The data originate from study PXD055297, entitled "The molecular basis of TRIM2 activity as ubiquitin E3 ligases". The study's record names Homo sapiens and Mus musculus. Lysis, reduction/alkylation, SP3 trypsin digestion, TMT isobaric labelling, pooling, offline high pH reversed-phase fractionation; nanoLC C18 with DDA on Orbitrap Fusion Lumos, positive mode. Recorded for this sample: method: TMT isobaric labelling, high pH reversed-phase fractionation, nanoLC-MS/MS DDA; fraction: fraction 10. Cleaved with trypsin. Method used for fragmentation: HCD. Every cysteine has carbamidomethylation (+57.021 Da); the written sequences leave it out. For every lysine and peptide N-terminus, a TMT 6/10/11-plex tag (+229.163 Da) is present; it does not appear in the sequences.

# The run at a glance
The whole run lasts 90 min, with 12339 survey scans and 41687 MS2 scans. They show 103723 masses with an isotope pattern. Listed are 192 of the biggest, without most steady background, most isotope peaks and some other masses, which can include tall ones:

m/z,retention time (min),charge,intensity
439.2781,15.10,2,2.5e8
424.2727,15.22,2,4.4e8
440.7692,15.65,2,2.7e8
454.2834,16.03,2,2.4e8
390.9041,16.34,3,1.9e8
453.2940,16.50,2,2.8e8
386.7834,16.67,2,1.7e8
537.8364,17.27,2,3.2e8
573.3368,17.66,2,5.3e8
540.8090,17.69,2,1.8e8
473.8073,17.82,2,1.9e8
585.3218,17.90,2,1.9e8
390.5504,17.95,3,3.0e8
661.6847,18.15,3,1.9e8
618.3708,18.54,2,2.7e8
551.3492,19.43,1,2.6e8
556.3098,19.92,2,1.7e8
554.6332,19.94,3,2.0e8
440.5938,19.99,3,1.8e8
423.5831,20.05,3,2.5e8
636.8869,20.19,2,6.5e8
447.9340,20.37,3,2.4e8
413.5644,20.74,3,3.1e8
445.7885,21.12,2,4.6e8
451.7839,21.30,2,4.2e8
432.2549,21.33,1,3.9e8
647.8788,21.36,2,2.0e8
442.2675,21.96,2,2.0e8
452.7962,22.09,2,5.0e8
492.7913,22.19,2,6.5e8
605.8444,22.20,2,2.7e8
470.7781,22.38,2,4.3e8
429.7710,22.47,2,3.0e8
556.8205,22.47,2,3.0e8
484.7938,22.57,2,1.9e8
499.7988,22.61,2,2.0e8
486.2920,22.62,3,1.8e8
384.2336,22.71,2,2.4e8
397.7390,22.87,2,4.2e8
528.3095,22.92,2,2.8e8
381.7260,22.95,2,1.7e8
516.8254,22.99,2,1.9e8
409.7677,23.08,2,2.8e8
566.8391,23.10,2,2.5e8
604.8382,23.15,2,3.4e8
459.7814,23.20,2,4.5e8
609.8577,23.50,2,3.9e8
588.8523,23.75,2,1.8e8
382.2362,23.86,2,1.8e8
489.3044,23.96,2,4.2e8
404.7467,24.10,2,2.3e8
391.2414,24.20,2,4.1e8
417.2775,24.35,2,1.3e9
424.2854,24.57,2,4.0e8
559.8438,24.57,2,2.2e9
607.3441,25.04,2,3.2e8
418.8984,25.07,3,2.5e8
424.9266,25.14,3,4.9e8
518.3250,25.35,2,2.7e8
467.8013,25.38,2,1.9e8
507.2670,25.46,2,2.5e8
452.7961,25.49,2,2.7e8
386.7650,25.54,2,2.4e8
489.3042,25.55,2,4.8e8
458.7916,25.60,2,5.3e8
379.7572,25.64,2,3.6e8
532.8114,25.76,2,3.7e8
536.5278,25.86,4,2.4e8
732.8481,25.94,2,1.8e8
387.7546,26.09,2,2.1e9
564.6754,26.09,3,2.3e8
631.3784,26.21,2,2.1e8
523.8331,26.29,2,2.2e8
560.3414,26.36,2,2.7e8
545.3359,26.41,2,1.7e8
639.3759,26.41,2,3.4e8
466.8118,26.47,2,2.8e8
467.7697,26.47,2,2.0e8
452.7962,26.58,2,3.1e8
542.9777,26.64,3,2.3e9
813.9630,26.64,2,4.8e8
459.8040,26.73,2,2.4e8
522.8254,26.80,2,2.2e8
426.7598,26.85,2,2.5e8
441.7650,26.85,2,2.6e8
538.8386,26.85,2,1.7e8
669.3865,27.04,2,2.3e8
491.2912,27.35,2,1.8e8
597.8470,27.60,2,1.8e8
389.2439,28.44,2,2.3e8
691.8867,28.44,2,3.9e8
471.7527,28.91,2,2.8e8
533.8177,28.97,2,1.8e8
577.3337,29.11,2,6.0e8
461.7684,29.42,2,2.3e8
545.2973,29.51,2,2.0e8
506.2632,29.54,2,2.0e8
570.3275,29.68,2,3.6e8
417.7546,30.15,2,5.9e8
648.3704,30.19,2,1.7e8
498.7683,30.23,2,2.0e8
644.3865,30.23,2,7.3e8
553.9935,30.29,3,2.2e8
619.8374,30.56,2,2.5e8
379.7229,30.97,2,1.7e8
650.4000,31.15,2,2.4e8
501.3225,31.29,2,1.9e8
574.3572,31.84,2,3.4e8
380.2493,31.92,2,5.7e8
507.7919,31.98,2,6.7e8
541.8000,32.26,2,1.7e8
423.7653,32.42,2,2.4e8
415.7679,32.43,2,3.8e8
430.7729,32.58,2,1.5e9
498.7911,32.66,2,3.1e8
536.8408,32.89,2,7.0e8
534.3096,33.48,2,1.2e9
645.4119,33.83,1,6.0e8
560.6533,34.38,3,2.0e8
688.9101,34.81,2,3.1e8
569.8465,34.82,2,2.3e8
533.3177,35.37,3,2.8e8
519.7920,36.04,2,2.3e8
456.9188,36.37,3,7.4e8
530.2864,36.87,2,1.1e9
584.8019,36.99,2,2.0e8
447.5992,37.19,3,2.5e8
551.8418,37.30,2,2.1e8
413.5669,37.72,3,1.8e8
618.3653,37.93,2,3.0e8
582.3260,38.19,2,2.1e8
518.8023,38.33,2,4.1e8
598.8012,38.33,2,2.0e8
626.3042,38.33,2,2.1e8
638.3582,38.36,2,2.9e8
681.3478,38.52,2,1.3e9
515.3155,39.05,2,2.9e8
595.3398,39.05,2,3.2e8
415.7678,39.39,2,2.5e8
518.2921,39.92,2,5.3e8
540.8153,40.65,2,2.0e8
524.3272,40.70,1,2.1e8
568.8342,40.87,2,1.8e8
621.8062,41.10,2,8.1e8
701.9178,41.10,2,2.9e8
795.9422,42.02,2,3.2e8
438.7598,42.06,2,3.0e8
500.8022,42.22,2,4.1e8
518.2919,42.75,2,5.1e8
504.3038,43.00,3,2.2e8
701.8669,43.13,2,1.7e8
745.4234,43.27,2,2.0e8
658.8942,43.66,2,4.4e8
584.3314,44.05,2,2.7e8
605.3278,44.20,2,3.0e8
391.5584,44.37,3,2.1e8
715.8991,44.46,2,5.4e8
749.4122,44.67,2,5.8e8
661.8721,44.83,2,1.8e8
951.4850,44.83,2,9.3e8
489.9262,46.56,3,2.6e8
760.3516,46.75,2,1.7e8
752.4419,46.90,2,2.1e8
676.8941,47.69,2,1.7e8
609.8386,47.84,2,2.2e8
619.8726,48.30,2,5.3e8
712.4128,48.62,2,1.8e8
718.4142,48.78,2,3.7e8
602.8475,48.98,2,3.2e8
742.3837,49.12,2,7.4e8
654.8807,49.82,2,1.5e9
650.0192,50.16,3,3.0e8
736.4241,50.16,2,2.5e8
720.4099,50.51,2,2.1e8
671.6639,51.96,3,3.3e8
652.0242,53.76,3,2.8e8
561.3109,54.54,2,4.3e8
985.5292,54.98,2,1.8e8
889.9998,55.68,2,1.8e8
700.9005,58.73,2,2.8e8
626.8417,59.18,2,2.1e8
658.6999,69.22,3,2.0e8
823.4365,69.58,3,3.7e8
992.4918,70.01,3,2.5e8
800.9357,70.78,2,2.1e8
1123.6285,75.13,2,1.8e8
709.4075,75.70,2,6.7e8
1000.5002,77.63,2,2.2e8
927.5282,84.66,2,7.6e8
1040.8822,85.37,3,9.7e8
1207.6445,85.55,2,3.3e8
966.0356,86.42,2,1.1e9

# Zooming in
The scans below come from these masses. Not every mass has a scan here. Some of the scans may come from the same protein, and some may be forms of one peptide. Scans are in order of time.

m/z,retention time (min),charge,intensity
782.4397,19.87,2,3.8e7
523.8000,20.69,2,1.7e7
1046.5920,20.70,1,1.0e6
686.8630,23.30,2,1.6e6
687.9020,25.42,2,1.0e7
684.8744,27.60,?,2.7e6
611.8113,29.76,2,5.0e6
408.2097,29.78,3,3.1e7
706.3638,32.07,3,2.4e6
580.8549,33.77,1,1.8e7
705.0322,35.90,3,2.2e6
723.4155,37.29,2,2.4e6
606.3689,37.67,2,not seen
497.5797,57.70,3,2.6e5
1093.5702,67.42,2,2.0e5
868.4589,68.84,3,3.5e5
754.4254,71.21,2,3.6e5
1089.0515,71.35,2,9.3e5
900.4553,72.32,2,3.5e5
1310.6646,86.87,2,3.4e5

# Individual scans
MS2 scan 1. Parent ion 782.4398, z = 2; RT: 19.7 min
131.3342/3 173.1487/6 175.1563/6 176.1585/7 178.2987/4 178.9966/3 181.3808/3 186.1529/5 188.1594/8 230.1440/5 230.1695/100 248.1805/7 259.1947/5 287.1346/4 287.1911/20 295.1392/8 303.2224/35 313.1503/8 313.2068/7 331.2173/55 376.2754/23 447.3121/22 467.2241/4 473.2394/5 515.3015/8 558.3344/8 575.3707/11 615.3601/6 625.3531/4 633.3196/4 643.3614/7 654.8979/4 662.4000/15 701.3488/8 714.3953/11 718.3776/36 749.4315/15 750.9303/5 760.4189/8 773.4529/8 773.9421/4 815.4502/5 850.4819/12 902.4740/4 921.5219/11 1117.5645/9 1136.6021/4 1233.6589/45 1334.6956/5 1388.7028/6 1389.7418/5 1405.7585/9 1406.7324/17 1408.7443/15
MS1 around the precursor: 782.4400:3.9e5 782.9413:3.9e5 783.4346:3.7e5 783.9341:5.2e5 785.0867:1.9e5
Shortlist:
#1 TPSQATSSQAK (99%)
Peak identities: 376.2754 y1, 447.3121 y2, 575.3707 y3, 662.4000 y4, 749.4315 y5, 850.4819 y6, 921.5219 y7, 1136.6021 y9, 1233.6589 y10, 331.2173 b1, 515.3015 b3, 643.3614 b4, 714.3953 b5, 815.4502 b6, 902.4740 b7, 1117.5645 b9, 625.3531 b4-H2O, 303.2224 a1, 287.1346 int. SQA, 295.1392 int. PSQ-H2O, 313.1503 int. PSQ, 230.1695 intact tag

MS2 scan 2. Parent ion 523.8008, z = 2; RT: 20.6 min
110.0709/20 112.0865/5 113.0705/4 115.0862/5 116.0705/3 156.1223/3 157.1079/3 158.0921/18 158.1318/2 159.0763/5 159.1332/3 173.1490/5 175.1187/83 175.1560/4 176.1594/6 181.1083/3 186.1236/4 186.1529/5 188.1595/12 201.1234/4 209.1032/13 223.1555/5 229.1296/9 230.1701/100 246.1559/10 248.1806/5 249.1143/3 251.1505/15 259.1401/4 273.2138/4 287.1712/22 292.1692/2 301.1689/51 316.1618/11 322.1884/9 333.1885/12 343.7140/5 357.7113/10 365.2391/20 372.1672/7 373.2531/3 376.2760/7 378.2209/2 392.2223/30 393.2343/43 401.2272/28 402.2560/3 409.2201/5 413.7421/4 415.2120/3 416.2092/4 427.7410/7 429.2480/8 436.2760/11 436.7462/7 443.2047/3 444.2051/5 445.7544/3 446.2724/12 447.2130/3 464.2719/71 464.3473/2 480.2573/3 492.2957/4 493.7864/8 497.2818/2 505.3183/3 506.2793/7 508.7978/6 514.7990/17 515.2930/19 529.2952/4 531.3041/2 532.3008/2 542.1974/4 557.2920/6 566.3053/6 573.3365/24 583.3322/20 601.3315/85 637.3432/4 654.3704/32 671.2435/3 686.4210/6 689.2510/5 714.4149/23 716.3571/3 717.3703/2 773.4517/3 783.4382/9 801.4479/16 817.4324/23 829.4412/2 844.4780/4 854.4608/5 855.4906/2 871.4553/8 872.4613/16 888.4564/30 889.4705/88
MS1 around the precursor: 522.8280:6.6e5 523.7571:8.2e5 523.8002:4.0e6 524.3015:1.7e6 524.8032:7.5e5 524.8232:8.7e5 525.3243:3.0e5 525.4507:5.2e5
Shortlist:
#1 YAHLSAR (99%)
Peak identities: 175.1187 y1, 246.1559 y2, 333.1885 y3, 446.2724 y4, 583.3322 y5, 292.1692 y5++, 654.3704 y6, 393.2343 b1, 464.2719 b2, 601.3315 b3, 714.4149 b4, 357.7113 b4++, 801.4479 b5, 401.2272 b5++, 436.7462 b6++, 157.1079 y1-H2O, 158.0921 y1-NH3, 229.1296 y2-NH3, 316.1618 y3-NH3, 429.2480 y4-NH3, 566.3053 y5-NH3, 637.3432 y6-NH3, 783.4382 b5-H2O, 392.2223 b5-H2O++, 427.7410 b6-H2O++, 365.2391 a1, 436.2760 a2, 573.3365 a3, 686.4210 a4, 773.4517 a5, 514.7990 p-H2O++, 515.2930 p-NH3++, 159.0763 int. SA, 181.1083 int. AH-CO, 201.1234 int. LS, 209.1032 int. AH, 223.1555 int. HL-CO, 251.1505 int. HL, 322.1884 int. AHL, 409.2201 int. AHLS, 110.0709 imm H, 112.0865 imm R-NH3, 230.1701 intact tag

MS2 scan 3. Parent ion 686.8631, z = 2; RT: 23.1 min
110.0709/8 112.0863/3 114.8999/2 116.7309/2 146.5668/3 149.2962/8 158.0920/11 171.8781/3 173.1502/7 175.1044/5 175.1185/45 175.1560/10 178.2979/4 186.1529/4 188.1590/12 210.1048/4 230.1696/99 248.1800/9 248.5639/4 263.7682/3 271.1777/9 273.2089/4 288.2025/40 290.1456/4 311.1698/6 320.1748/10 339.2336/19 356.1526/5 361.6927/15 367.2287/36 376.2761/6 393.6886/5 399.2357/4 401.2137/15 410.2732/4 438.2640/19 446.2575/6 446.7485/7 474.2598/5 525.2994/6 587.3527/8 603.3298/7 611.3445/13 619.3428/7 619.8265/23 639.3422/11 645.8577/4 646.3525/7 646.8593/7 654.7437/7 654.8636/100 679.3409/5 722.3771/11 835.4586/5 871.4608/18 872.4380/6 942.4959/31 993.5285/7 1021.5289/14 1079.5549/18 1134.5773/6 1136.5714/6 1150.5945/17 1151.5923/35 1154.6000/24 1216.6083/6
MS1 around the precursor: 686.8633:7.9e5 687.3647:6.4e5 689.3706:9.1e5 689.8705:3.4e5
Shortlist:
#1 HASNM(ox)LGELR (99%)
Peak identities: 175.1185 y1, 288.2025 y2, 474.2598 y4, 587.3527 y5, 367.2287 b1, 438.2640 b2, 525.2994 b3, 639.3422 b4, 393.6886 b5++, 158.0920 y1-NH3, 271.1777 y2-NH3, 399.2357 y3-H2O, 871.4608 y8-CH4SO, 942.4959 y9-CH4SO, 722.3771 b5-CH4SO, 835.4586 b6-CH4SO, 1021.5289 b8-CH4SO, 339.2336 a1, 410.2732 a2, 611.3445 a4, 654.8636 p-CH4SO++, 110.0709 imm H, 112.0863 imm R-NH3, 230.1696 intact tag

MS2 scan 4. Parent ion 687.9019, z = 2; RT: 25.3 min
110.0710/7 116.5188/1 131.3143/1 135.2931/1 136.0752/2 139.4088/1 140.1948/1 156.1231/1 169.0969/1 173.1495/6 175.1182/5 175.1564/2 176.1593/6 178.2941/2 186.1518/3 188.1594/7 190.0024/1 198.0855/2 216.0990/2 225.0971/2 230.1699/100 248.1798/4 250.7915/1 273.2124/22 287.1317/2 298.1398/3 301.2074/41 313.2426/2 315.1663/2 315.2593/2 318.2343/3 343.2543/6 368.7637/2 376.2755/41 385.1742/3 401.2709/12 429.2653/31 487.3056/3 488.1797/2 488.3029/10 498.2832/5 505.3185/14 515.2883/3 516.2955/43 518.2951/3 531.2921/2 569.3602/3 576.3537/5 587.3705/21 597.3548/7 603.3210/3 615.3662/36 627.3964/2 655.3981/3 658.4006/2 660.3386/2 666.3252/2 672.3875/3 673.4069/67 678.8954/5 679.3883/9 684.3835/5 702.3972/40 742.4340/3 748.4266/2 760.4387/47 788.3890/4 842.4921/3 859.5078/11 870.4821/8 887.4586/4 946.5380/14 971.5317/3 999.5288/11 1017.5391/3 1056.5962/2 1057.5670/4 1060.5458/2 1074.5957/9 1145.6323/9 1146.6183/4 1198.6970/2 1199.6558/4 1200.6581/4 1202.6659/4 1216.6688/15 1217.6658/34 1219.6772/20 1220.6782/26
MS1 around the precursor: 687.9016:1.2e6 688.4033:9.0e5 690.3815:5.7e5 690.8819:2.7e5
Shortlist:
#1 AQSVSPAEK (99%)
Peak identities: 376.2755 y1, 505.3185 y2, 576.3537 y3, 673.4069 y4, 760.4387 y5, 859.5078 y6, 946.5380 y7, 1074.5957 y8, 301.2074 b1, 429.2653 b2, 516.2955 b3, 615.3662 b4, 702.3972 b5, 870.4821 b7, 999.5288 b8, 487.3056 y2-H2O, 655.3981 y4-H2O, 742.4340 y5-H2O, 1056.5962 y8-H2O, 1057.5670 y8-NH3, 498.2832 b3-H2O, 597.3548 b4-H2O, 684.3835 b5-H2O, 273.2124 a1, 401.2709 a2, 488.3029 a3, 587.3705 a4, 842.4921 a7, 971.5317 a8, 678.8954 p-H2O++, 679.3883 p-NH3++, 169.0969 int. PA, 198.0855 int. QS-H2O, 216.0990 int. QS, 298.1398 int. PAE, 315.1663 int. QSV, 385.1742 int. SPAE, 230.1699 intact tag

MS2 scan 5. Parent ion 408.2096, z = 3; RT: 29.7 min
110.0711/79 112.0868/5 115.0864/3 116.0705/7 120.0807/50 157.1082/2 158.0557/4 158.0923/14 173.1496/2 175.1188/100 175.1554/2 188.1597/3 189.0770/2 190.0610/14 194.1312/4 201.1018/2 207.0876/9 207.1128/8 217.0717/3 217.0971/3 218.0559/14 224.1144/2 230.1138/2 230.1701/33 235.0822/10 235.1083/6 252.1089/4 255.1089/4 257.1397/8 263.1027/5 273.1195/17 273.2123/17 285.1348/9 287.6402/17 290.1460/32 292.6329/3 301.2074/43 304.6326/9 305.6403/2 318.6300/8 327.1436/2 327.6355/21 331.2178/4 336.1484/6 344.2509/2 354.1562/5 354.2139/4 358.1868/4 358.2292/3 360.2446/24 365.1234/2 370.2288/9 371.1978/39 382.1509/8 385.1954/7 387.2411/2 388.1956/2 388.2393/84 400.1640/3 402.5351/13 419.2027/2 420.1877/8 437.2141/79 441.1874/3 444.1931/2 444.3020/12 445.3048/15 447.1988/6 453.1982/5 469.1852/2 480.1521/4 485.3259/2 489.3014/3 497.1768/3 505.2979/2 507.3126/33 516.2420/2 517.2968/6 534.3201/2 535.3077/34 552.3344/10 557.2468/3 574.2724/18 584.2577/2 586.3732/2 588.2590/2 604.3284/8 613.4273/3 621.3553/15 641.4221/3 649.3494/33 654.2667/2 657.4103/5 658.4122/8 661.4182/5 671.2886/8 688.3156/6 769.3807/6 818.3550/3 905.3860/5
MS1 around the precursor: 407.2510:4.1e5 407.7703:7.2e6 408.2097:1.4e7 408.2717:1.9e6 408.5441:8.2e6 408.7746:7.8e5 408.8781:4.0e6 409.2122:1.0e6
Shortlist:
#1 ASFNHFDR (99%)
Peak identities: 175.1188 y1, 290.1460 y2, 437.2141 y3, 574.2724 y4, 287.6402 y4++, 688.3156 y5, 301.2074 b1, 388.2393 b2, 535.3077 b3, 649.3494 b4, 157.1082 y1-H2O, 158.0923 y1-NH3, 273.1195 y2-NH3, 419.2027 y3-H2O, 420.1877 y3-NH3, 557.2468 y4-NH3, 671.2886 y5-NH3, 336.1484 y5-NH3++, 818.3550 y6-NH3, 905.3860 y7-NH3, 453.1982 y7-NH3++, 370.2288 b2-H2O, 517.2968 b3-H2O, 769.3807 b5-NH3, 385.1954 b5-NH3++, 516.2420 b7-NH3++, 273.2123 a1, 360.2446 a2, 507.3126 a3, 621.3553 a4, 402.5351 p-NH3+++, 207.1128 int. SF-CO, 217.0971 int. SF-H2O, 224.1144 int. NH-CO, 235.1083 int. SF, 252.1089 int. NH, 257.1397 int. HF-CO, 263.1027 int. FD, 285.1348 int. HF, 400.1640 int. HFD, 110.0711 imm H, 112.0868 imm R-NH3, 120.0807 imm F, 230.1701 intact tag

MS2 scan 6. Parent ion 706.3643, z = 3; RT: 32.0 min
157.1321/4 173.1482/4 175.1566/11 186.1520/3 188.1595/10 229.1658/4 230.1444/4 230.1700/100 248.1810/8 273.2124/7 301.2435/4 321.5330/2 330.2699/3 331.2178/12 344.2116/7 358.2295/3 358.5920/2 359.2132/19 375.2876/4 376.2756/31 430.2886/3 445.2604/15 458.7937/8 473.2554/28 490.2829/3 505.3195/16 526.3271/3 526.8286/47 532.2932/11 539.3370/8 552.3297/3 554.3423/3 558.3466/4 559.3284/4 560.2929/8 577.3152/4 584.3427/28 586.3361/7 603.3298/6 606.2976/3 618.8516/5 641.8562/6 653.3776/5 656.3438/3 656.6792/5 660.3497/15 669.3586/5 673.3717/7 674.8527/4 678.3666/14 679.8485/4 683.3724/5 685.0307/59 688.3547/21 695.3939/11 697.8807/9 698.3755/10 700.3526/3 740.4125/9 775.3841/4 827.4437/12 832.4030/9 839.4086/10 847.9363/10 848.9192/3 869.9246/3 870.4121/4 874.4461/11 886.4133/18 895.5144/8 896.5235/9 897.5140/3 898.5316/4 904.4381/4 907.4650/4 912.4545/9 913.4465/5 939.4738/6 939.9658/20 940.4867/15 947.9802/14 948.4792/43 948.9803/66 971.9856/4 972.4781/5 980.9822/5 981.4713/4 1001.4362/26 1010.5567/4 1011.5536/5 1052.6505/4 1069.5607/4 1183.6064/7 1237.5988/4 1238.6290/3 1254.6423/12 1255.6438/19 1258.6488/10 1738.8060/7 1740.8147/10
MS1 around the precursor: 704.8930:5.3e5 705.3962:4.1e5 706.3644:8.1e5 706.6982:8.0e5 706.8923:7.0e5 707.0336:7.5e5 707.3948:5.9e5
Shortlist:
#1 ENSQM(ox)DDKW(kyn)EK (90%)
Peak identities: 376.2756 y1, 505.3195 y2, 695.3939 y3, 1052.6505 y4, 526.8286 y4++, 584.3427 y5++, 641.8562 y6++, 359.2132 b1, 473.2554 b2, 560.2929 b3, 678.3666 y3-NH3, 886.4133 b6-CH4SO, 1001.4362 b7-CH4SO, 331.2178 a1, 445.2604 a2, 532.2932 a3, 685.0307 p-CH4SO+++, 230.1700 intact tag

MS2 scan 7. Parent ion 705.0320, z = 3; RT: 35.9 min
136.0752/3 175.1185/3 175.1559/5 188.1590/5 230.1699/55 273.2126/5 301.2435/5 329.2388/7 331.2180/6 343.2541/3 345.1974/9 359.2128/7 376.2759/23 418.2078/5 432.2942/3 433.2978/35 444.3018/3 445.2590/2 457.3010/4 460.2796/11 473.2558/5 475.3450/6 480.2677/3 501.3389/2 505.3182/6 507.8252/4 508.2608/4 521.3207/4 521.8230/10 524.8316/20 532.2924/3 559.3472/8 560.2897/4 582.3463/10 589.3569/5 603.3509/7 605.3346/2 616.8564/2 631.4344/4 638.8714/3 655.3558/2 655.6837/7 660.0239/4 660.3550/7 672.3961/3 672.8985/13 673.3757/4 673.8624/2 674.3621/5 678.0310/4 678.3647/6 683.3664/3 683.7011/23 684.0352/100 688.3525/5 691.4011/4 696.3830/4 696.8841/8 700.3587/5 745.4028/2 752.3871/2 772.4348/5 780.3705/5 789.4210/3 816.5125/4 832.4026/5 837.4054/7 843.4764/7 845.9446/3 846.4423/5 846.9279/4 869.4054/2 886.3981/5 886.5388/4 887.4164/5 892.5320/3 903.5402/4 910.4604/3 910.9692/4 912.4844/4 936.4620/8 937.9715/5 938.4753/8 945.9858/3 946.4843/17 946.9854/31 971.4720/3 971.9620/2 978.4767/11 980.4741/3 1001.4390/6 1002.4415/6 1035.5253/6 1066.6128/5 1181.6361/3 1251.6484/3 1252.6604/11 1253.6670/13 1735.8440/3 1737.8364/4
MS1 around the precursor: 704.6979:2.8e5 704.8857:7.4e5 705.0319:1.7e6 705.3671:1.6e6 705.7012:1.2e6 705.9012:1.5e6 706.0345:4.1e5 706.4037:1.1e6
Relative to scan 6, the neutral mass is about 4.00 Da lighter. Shared peaks include that scan's b1, b2, b3, y1 and y2. Shifted by that mass, divided by the ion's charge: that scan's y3 to 691.4011, y4++ to 524.8316, y5++ to 582.3463.
Shortlist:
#1 ENSQM(ox)DDKWEK (90%)
Peak identities: 376.2759 y1, 505.3182 y2, 691.4011 y3, 524.8316 y4++, 582.3463 y5++, 359.2128 b1, 473.2558 b2, 560.2897 b3, 688.3525 b4, 1737.8364 b10, 869.4054 b10++, 674.3621 y3-NH3, 1001.4390 b7-CH4SO, 331.2180 a1, 445.2590 a2, 532.2924 a3, 660.3550 a4, 683.7011 p-CH4SO+++, 230.1699 intact tag, 1002.4415 b7-CH4SO iso1
Another precursor seems to contribute: DYSGQGVVK, charge 2, m/z 705.90; its peaks: 475.3450 y2, 508.2608 b2, 631.4344 y4, 780.3705 b5, 816.5125 y6, 903.5402 y7, 936.4620 b7, 1035.5253 b8, 1066.6128 y8

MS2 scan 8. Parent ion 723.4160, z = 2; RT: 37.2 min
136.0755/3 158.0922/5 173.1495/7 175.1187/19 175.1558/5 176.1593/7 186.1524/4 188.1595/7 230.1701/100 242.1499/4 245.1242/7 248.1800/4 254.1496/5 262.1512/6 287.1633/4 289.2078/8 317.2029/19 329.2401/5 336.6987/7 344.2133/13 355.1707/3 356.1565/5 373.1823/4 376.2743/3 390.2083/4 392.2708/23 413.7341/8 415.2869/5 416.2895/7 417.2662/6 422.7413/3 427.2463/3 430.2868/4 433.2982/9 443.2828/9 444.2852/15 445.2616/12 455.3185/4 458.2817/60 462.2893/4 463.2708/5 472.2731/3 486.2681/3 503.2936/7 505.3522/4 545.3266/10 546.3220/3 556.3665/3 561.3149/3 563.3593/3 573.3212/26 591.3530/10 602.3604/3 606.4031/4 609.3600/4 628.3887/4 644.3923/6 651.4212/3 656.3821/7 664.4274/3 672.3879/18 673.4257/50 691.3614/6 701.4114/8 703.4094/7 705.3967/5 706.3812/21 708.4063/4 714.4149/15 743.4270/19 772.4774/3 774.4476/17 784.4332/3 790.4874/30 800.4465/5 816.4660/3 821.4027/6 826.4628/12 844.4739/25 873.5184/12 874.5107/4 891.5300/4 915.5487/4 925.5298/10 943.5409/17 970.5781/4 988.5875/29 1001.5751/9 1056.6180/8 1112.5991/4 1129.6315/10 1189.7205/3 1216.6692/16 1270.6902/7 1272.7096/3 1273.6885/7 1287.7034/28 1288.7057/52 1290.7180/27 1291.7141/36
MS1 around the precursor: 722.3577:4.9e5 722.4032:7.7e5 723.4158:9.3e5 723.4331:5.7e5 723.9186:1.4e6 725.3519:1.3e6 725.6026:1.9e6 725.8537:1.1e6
Shortlist:
#1 SQQVATVIQSR (99%)
Peak identities: 175.1187 y1, 262.1512 y2, 390.2083 y3, 503.2936 y4, 602.3604 y5, 703.4094 y6, 774.4476 y7, 873.5184 y8, 1001.5751 y9, 1129.6315 y10, 317.2029 b1, 445.2616 b2, 573.3212 b3, 672.3879 b4, 743.4270 b5, 844.4739 b6, 943.5409 b7, 1056.6180 b8, 158.0922 y1-NH3, 245.1242 y2-NH3, 373.1823 y3-NH3, 486.2681 y4-NH3, 1112.5991 y10-NH3, 427.2463 b2-H2O, 826.4628 b6-H2O, 925.5298 b7-H2O, 289.2078 a1, 417.2662 a2, 545.3266 a3, 644.3923 a4, 915.5487 a7, 714.4149 p-H2O++, 230.1701 intact tag

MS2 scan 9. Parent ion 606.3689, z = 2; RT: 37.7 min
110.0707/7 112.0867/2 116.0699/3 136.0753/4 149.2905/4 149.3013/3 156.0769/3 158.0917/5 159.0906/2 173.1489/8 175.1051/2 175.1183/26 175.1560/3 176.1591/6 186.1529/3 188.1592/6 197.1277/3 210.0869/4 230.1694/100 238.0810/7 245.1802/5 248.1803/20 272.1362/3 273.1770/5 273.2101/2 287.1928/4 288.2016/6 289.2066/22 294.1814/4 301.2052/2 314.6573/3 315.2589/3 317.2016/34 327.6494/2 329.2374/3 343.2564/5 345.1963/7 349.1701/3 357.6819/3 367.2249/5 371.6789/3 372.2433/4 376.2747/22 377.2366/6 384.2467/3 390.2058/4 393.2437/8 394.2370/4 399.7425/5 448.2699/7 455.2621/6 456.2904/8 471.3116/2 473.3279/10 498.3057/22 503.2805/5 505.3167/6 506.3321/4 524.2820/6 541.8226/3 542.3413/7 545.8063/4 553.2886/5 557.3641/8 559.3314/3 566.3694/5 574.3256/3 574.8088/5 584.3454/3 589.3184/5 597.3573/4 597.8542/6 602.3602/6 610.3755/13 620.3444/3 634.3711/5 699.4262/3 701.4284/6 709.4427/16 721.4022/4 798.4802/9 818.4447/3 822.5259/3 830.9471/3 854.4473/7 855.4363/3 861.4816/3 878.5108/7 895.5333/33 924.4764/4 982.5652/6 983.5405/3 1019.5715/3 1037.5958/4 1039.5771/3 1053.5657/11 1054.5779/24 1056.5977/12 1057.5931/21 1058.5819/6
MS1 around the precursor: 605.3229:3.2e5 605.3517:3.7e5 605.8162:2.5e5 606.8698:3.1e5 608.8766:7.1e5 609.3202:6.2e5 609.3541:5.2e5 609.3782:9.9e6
Shortlist:
#1 SPPVVITNR (99%)
Peak identities: 175.1183 y1, 390.2058 y3, 602.3602 y5, 701.4284 y6, 798.4802 y7, 399.7425 y7++, 895.5333 y8, 448.2699 y8++, 317.2016 b1, 610.3755 b4, 709.4427 b5, 822.5259 b6, 158.0917 y1-NH3, 272.1362 y2-NH3, 584.3454 y5-H2O, 878.5108 y8-NH3, 289.2066 a1, 597.3573 p-H2O++, 597.8542 p-NH3++, 294.1814 int. PPV, 506.3321 int. PPVVI, 112.0867 imm R-NH3, 230.1694 intact tag

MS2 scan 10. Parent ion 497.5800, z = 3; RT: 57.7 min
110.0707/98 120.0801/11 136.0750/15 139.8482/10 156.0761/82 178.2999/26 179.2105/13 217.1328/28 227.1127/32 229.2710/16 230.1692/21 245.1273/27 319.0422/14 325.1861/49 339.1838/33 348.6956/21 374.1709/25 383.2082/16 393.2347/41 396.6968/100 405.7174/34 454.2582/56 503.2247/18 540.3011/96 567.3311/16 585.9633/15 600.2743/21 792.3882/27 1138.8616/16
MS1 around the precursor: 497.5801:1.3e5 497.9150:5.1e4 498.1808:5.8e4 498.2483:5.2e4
Shortlist:
#1 YFHDVPFEAH (99%)
Peak identities: 156.0761 y1, 227.1127 y2, 503.2247 y4, 600.2743 y5, 393.2347 b1, 540.3011 b2, 339.1838 b3++, 792.3882 b4, 396.6968 b4++, 217.1328 int. PF-CO, 245.1273 int. PF, 374.1709 int. PFE, 110.0707 imm H, 120.0801 imm F, 136.0750 imm Y, 230.1692 intact tag

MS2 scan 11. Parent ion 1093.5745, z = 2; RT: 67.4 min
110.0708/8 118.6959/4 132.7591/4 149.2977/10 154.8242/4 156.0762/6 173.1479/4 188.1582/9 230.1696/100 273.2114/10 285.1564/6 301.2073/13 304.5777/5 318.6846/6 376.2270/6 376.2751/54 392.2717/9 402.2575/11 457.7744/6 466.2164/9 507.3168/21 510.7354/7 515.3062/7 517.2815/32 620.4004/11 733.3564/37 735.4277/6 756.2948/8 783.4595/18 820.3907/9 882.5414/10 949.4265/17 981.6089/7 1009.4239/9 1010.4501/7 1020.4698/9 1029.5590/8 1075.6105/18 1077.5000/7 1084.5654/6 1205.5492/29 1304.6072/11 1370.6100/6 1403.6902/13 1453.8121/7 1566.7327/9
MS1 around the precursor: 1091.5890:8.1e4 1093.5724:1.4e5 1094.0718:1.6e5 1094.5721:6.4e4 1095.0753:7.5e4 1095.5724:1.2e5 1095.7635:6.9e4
Shortlist:
#1 ATDTDSEAGQVVYIMK (99%)
Peak identities: 376.2751 y1, 507.3168 y2, 620.4004 y3, 783.4595 y4, 882.5414 y5, 981.6089 y6, 1453.8121 y11, 301.2073 b1, 402.2575 b2, 517.2815 b3, 733.3564 b5, 820.3907 b6, 949.4265 b7, 1020.4698 b8, 1077.5000 b9, 1205.5492 b10, 1304.6072 b11, 1403.6902 b12, 1566.7327 b13, 273.2114 a1, 1084.5654 p-H2O++, 285.1564 int. GQV, 230.1696 intact tag

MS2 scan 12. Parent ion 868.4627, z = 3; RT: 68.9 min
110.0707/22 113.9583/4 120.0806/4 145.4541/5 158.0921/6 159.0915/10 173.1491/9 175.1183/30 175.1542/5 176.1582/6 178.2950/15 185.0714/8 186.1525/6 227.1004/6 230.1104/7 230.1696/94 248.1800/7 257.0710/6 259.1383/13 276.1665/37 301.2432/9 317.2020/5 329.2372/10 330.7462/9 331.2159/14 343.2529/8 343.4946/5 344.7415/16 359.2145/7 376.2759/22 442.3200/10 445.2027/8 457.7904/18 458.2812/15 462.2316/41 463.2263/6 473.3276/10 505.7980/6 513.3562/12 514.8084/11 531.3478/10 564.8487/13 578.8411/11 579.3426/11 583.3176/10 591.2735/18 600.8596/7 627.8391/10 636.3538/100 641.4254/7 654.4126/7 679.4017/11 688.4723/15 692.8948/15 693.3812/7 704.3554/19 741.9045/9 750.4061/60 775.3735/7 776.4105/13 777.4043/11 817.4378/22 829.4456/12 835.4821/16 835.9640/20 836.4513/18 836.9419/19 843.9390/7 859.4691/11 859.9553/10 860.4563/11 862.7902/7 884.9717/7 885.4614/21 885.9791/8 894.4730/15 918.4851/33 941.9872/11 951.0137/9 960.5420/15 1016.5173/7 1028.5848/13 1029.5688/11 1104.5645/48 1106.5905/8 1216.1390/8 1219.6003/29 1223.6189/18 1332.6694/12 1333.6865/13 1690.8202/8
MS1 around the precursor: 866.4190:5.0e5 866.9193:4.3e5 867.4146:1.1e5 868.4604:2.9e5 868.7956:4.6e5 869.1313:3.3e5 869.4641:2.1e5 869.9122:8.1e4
Shortlist:
#1 TKPENQDIDWTLLEGETR (99%)
Peak identities: 175.1183 y1, 276.1665 y2, 462.2316 y4, 591.2735 y5, 704.3554 y6, 817.4378 y7, 918.4851 y8, 1104.5645 y9, 1219.6003 y10, 1332.6694 y11, 331.2159 b1, 688.4723 b2, 344.7415 b2++, 457.7904 b4++, 514.8084 b5++, 578.8411 b6++, 636.3538 b7++, 692.8948 b8++, 750.4061 b9++, 158.0921 y1-NH3, 259.1383 y2-NH3, 445.2027 y4-NH3, 505.7980 b5-H2O++, 627.8391 b7-NH3++, 741.9045 b9-NH3++, 884.9717 b11-H2O++, 885.4614 b11-NH3++, 941.9872 b12-NH3++, 862.7902 p-NH3+++, 227.1004 int. PE, 159.0915 imm W, 230.1696 intact tag, 579.3426 b6++ iso1

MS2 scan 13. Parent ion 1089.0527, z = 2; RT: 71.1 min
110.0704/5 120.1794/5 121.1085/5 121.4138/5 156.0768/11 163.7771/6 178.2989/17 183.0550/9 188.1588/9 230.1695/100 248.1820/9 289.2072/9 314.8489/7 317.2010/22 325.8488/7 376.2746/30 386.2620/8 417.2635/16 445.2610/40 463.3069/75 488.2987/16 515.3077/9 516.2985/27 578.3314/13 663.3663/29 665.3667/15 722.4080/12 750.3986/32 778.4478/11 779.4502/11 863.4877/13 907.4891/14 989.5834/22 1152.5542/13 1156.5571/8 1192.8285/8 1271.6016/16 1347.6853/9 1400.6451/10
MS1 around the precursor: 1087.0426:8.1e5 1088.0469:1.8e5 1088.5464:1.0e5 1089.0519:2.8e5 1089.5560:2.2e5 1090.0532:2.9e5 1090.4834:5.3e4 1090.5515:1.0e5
Shortlist:
#1 SQAFSLYEDEISDSK (99%)
Peak identities: 376.2746 y1, 463.3069 y2, 578.3314 y3, 665.3667 y4, 778.4478 y5, 907.4891 y6, 317.2010 b1, 445.2610 b2, 516.2985 b3, 663.3663 b4, 750.3986 b5, 863.4877 b6, 289.2072 a1, 417.2635 a2, 488.2987 a3, 722.4080 a5, 230.1695 intact tag

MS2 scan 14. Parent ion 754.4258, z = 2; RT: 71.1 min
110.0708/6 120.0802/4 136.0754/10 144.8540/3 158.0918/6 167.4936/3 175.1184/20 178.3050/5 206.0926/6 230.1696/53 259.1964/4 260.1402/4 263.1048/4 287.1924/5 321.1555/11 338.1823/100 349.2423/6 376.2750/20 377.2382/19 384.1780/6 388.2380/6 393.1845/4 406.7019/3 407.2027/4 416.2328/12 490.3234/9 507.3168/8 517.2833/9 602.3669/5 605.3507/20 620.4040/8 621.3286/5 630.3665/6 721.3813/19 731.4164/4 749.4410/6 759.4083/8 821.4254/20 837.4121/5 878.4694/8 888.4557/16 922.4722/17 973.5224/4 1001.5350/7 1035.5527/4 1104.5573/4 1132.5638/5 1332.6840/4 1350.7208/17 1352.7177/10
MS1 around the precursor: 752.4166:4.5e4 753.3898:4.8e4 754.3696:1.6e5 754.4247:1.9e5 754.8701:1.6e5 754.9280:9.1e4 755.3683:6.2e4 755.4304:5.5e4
Shortlist:
#1 GETLEELMK (99%)
Peak identities: 376.2750 y1, 507.3168 y2, 620.4040 y3, 749.4410 y4, 287.1924 b1, 416.2328 b2, 517.2833 b3, 630.3665 b4, 759.4083 b5, 888.4557 b6, 1001.5350 b7, 1132.5638 b8, 259.1964 a1, 388.2380 a2, 602.3669 a4, 731.4164 a5, 230.1696 intact tag

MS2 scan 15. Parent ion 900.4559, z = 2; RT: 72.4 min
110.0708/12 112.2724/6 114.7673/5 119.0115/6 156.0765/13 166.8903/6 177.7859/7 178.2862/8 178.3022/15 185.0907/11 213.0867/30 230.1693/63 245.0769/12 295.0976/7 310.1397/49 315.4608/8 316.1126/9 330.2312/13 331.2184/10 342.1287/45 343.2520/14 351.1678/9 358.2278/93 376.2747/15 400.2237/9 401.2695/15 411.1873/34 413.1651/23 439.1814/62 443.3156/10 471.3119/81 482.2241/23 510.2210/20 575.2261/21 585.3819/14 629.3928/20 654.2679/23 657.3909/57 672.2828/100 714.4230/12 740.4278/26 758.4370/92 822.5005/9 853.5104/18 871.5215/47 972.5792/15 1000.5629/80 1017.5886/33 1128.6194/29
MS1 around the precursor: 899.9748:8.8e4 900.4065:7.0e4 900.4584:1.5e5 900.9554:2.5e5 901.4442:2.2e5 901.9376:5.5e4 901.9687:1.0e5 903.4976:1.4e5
Shortlist:
#1 QIWTLEQPPDEAGS (99%)
Peak identities: 575.2261 y6, 672.2828 y7, 358.2278 b1, 471.3119 b2, 657.3909 b3, 758.4370 b4, 871.5215 b5, 1000.5629 b6, 1128.6194 b7, 654.2679 y7-H2O, 740.4278 b4-H2O, 853.5104 b5-H2O, 330.2312 a1, 443.3156 a2, 629.3928 a3, 185.0907 int. PD-CO, 213.0867 int. PD, 245.0769 int. DE, 310.1397 int. PPD, 316.1126 int. DEA, 342.1287 int. PDE, 413.1651 int. PDEA, 439.1814 int. PPDE, 510.2210 int. PPDEA, 230.1693 intact tag

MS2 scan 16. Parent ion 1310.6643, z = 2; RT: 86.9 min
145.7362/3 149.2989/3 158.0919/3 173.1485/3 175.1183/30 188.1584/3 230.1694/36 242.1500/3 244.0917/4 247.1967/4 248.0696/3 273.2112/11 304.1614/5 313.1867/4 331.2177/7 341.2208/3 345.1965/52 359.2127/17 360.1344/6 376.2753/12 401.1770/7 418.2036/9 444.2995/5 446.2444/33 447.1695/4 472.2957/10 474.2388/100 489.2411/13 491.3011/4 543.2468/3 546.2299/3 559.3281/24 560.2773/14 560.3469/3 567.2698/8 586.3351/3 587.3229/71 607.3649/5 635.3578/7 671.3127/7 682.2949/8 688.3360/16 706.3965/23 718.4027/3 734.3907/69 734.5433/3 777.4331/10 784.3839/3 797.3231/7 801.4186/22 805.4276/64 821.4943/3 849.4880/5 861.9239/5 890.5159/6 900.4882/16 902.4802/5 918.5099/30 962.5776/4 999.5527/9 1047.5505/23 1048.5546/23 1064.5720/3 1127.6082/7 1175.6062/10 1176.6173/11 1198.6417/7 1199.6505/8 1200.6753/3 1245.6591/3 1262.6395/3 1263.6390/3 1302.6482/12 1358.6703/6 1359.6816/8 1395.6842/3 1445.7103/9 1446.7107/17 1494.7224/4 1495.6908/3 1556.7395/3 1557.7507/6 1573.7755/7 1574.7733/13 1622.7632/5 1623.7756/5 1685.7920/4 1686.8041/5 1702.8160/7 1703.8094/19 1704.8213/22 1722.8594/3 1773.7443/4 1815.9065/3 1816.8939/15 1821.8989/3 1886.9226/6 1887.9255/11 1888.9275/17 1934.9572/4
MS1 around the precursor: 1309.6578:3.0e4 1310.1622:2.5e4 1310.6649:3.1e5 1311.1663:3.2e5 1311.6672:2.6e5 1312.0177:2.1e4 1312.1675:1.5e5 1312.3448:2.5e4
Shortlist:
#1 DELFALEQSCAQVVLQAANER (99%)
Peak identities: 175.1183 y1, 304.1614 y2, 418.2036 y3, 489.2411 y4, 560.2773 y5, 688.3360 y6, 801.4186 y7, 900.4882 y8, 999.5527 y9, 1127.6082 y10, 1198.6417 y11, 1358.6703 y12, 1445.7103 y13, 1573.7755 y14, 1702.8160 y15, 1815.9065 y16, 1886.9226 y17, 345.1965 b1, 474.2388 b2, 587.3229 b3, 734.3907 b4, 805.4276 b5, 918.5099 b6, 1047.5505 b7, 1175.6062 b8, 1262.6395 b9, 158.0919 y1-NH3, 401.1770 y3-NH3, 543.2468 y5-NH3, 671.3127 y6-NH3, 1556.7395 y14-NH3, 1685.7920 y15-NH3, 1703.8094 b13-NH3, 446.2444 a2, 559.3281 a3, 706.3965 a4, 777.4331 a5, 890.5159 a6, 242.1500 int. LQ, 244.0917 int. NE, 248.0696 int. SC, 313.1867 int. LQA, 360.1344 int. CAQ, 230.1694 intact tag, 1048.5546 b7 iso1, 1176.6173 b8 iso1, 1199.6505 y11 iso1, 1263.6390 b9 iso1, 1359.6816 y12 iso1, 1574.7733 y14 iso1, 1686.8041 y15-NH3 iso1, 1704.8213 b13-NH3 iso1, 1887.9255 y17 iso1, 1888.9275 y17 iso2
Another precursor seems to contribute: ELYTLLNENYVEDDDNMFR, charge 2, m/z 1311.62; its peaks: 472.2957 b2, 567.2698 y4, 635.3578 b3, 682.2949 y5, 797.3231 y6, 849.4880 b5, 962.5776 b6, 1773.7443 y14

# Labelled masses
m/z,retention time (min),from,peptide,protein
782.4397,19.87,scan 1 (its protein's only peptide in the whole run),TPSQATSSQAK,Mboat7 (rests on one peptide)
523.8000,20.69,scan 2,YAHLSAR,Fscn1
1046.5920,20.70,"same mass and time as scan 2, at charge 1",YAHLSAR,Fscn1
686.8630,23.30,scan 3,HASNM(ox)LGELR,Vps35
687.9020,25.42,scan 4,AQSVSPAEK,Fscn1
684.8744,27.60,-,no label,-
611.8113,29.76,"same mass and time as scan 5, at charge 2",ASFNHFDR,Actn1 (or a close relative)
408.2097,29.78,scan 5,ASFNHFDR,Actn1 (or a close relative)
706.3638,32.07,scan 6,ENSQM(ox)DDKW(kyn)EK,Vps35
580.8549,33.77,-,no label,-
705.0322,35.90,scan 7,ENSQM(ox)DDKWEK,Vps35
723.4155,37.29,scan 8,SQQVATVIQSR,Vps35
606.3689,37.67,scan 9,SPPVVITNR,Fras1
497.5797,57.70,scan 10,YFHDVPFEAH,Fras1
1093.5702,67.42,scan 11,ATDTDSEAGQVVYIMK,Fras1
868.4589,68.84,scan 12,TKPENQDIDWTLLEGETR,Pls3
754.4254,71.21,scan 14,GETLEELMK,Pls3
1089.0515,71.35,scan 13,SQAFSLYEDEISDSK,Vps35
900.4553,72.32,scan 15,QIWTLEQPPDEAGS,Fscn1
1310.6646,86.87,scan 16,DELFALEQSCAQVVLQAANER,Fscn1

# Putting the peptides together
- Scans 2, 4, 15 and 16: 4 peptides of Fascin (Fscn1, Q61553). These scans cover residues 44-57, 123-131, 152-158 and 251-271 of its 493 residues.
- Scans 3, 6, 7, 8 and 13: 4 peptides of Vacuolar protein sorting-associated protein 35 (Vps35, Q9EQH3). These scans cover residues 45-54, 329-339, 545-555 and 608-622 of its 796 residues.
- Scans 9, 10 and 11: 3 peptides of Extracellular matrix organizing protein FRAS1 (Fras1, Q80T14). These scans cover residues 2106-2121, 2200-2208 and 3775-3784 of its 4010 residues.
- Scans 12 and 14: 2 peptides of Plastin-3 (Pls3, Q99K51). These scans cover residues 258-266 and 381-398 of its 630 residues.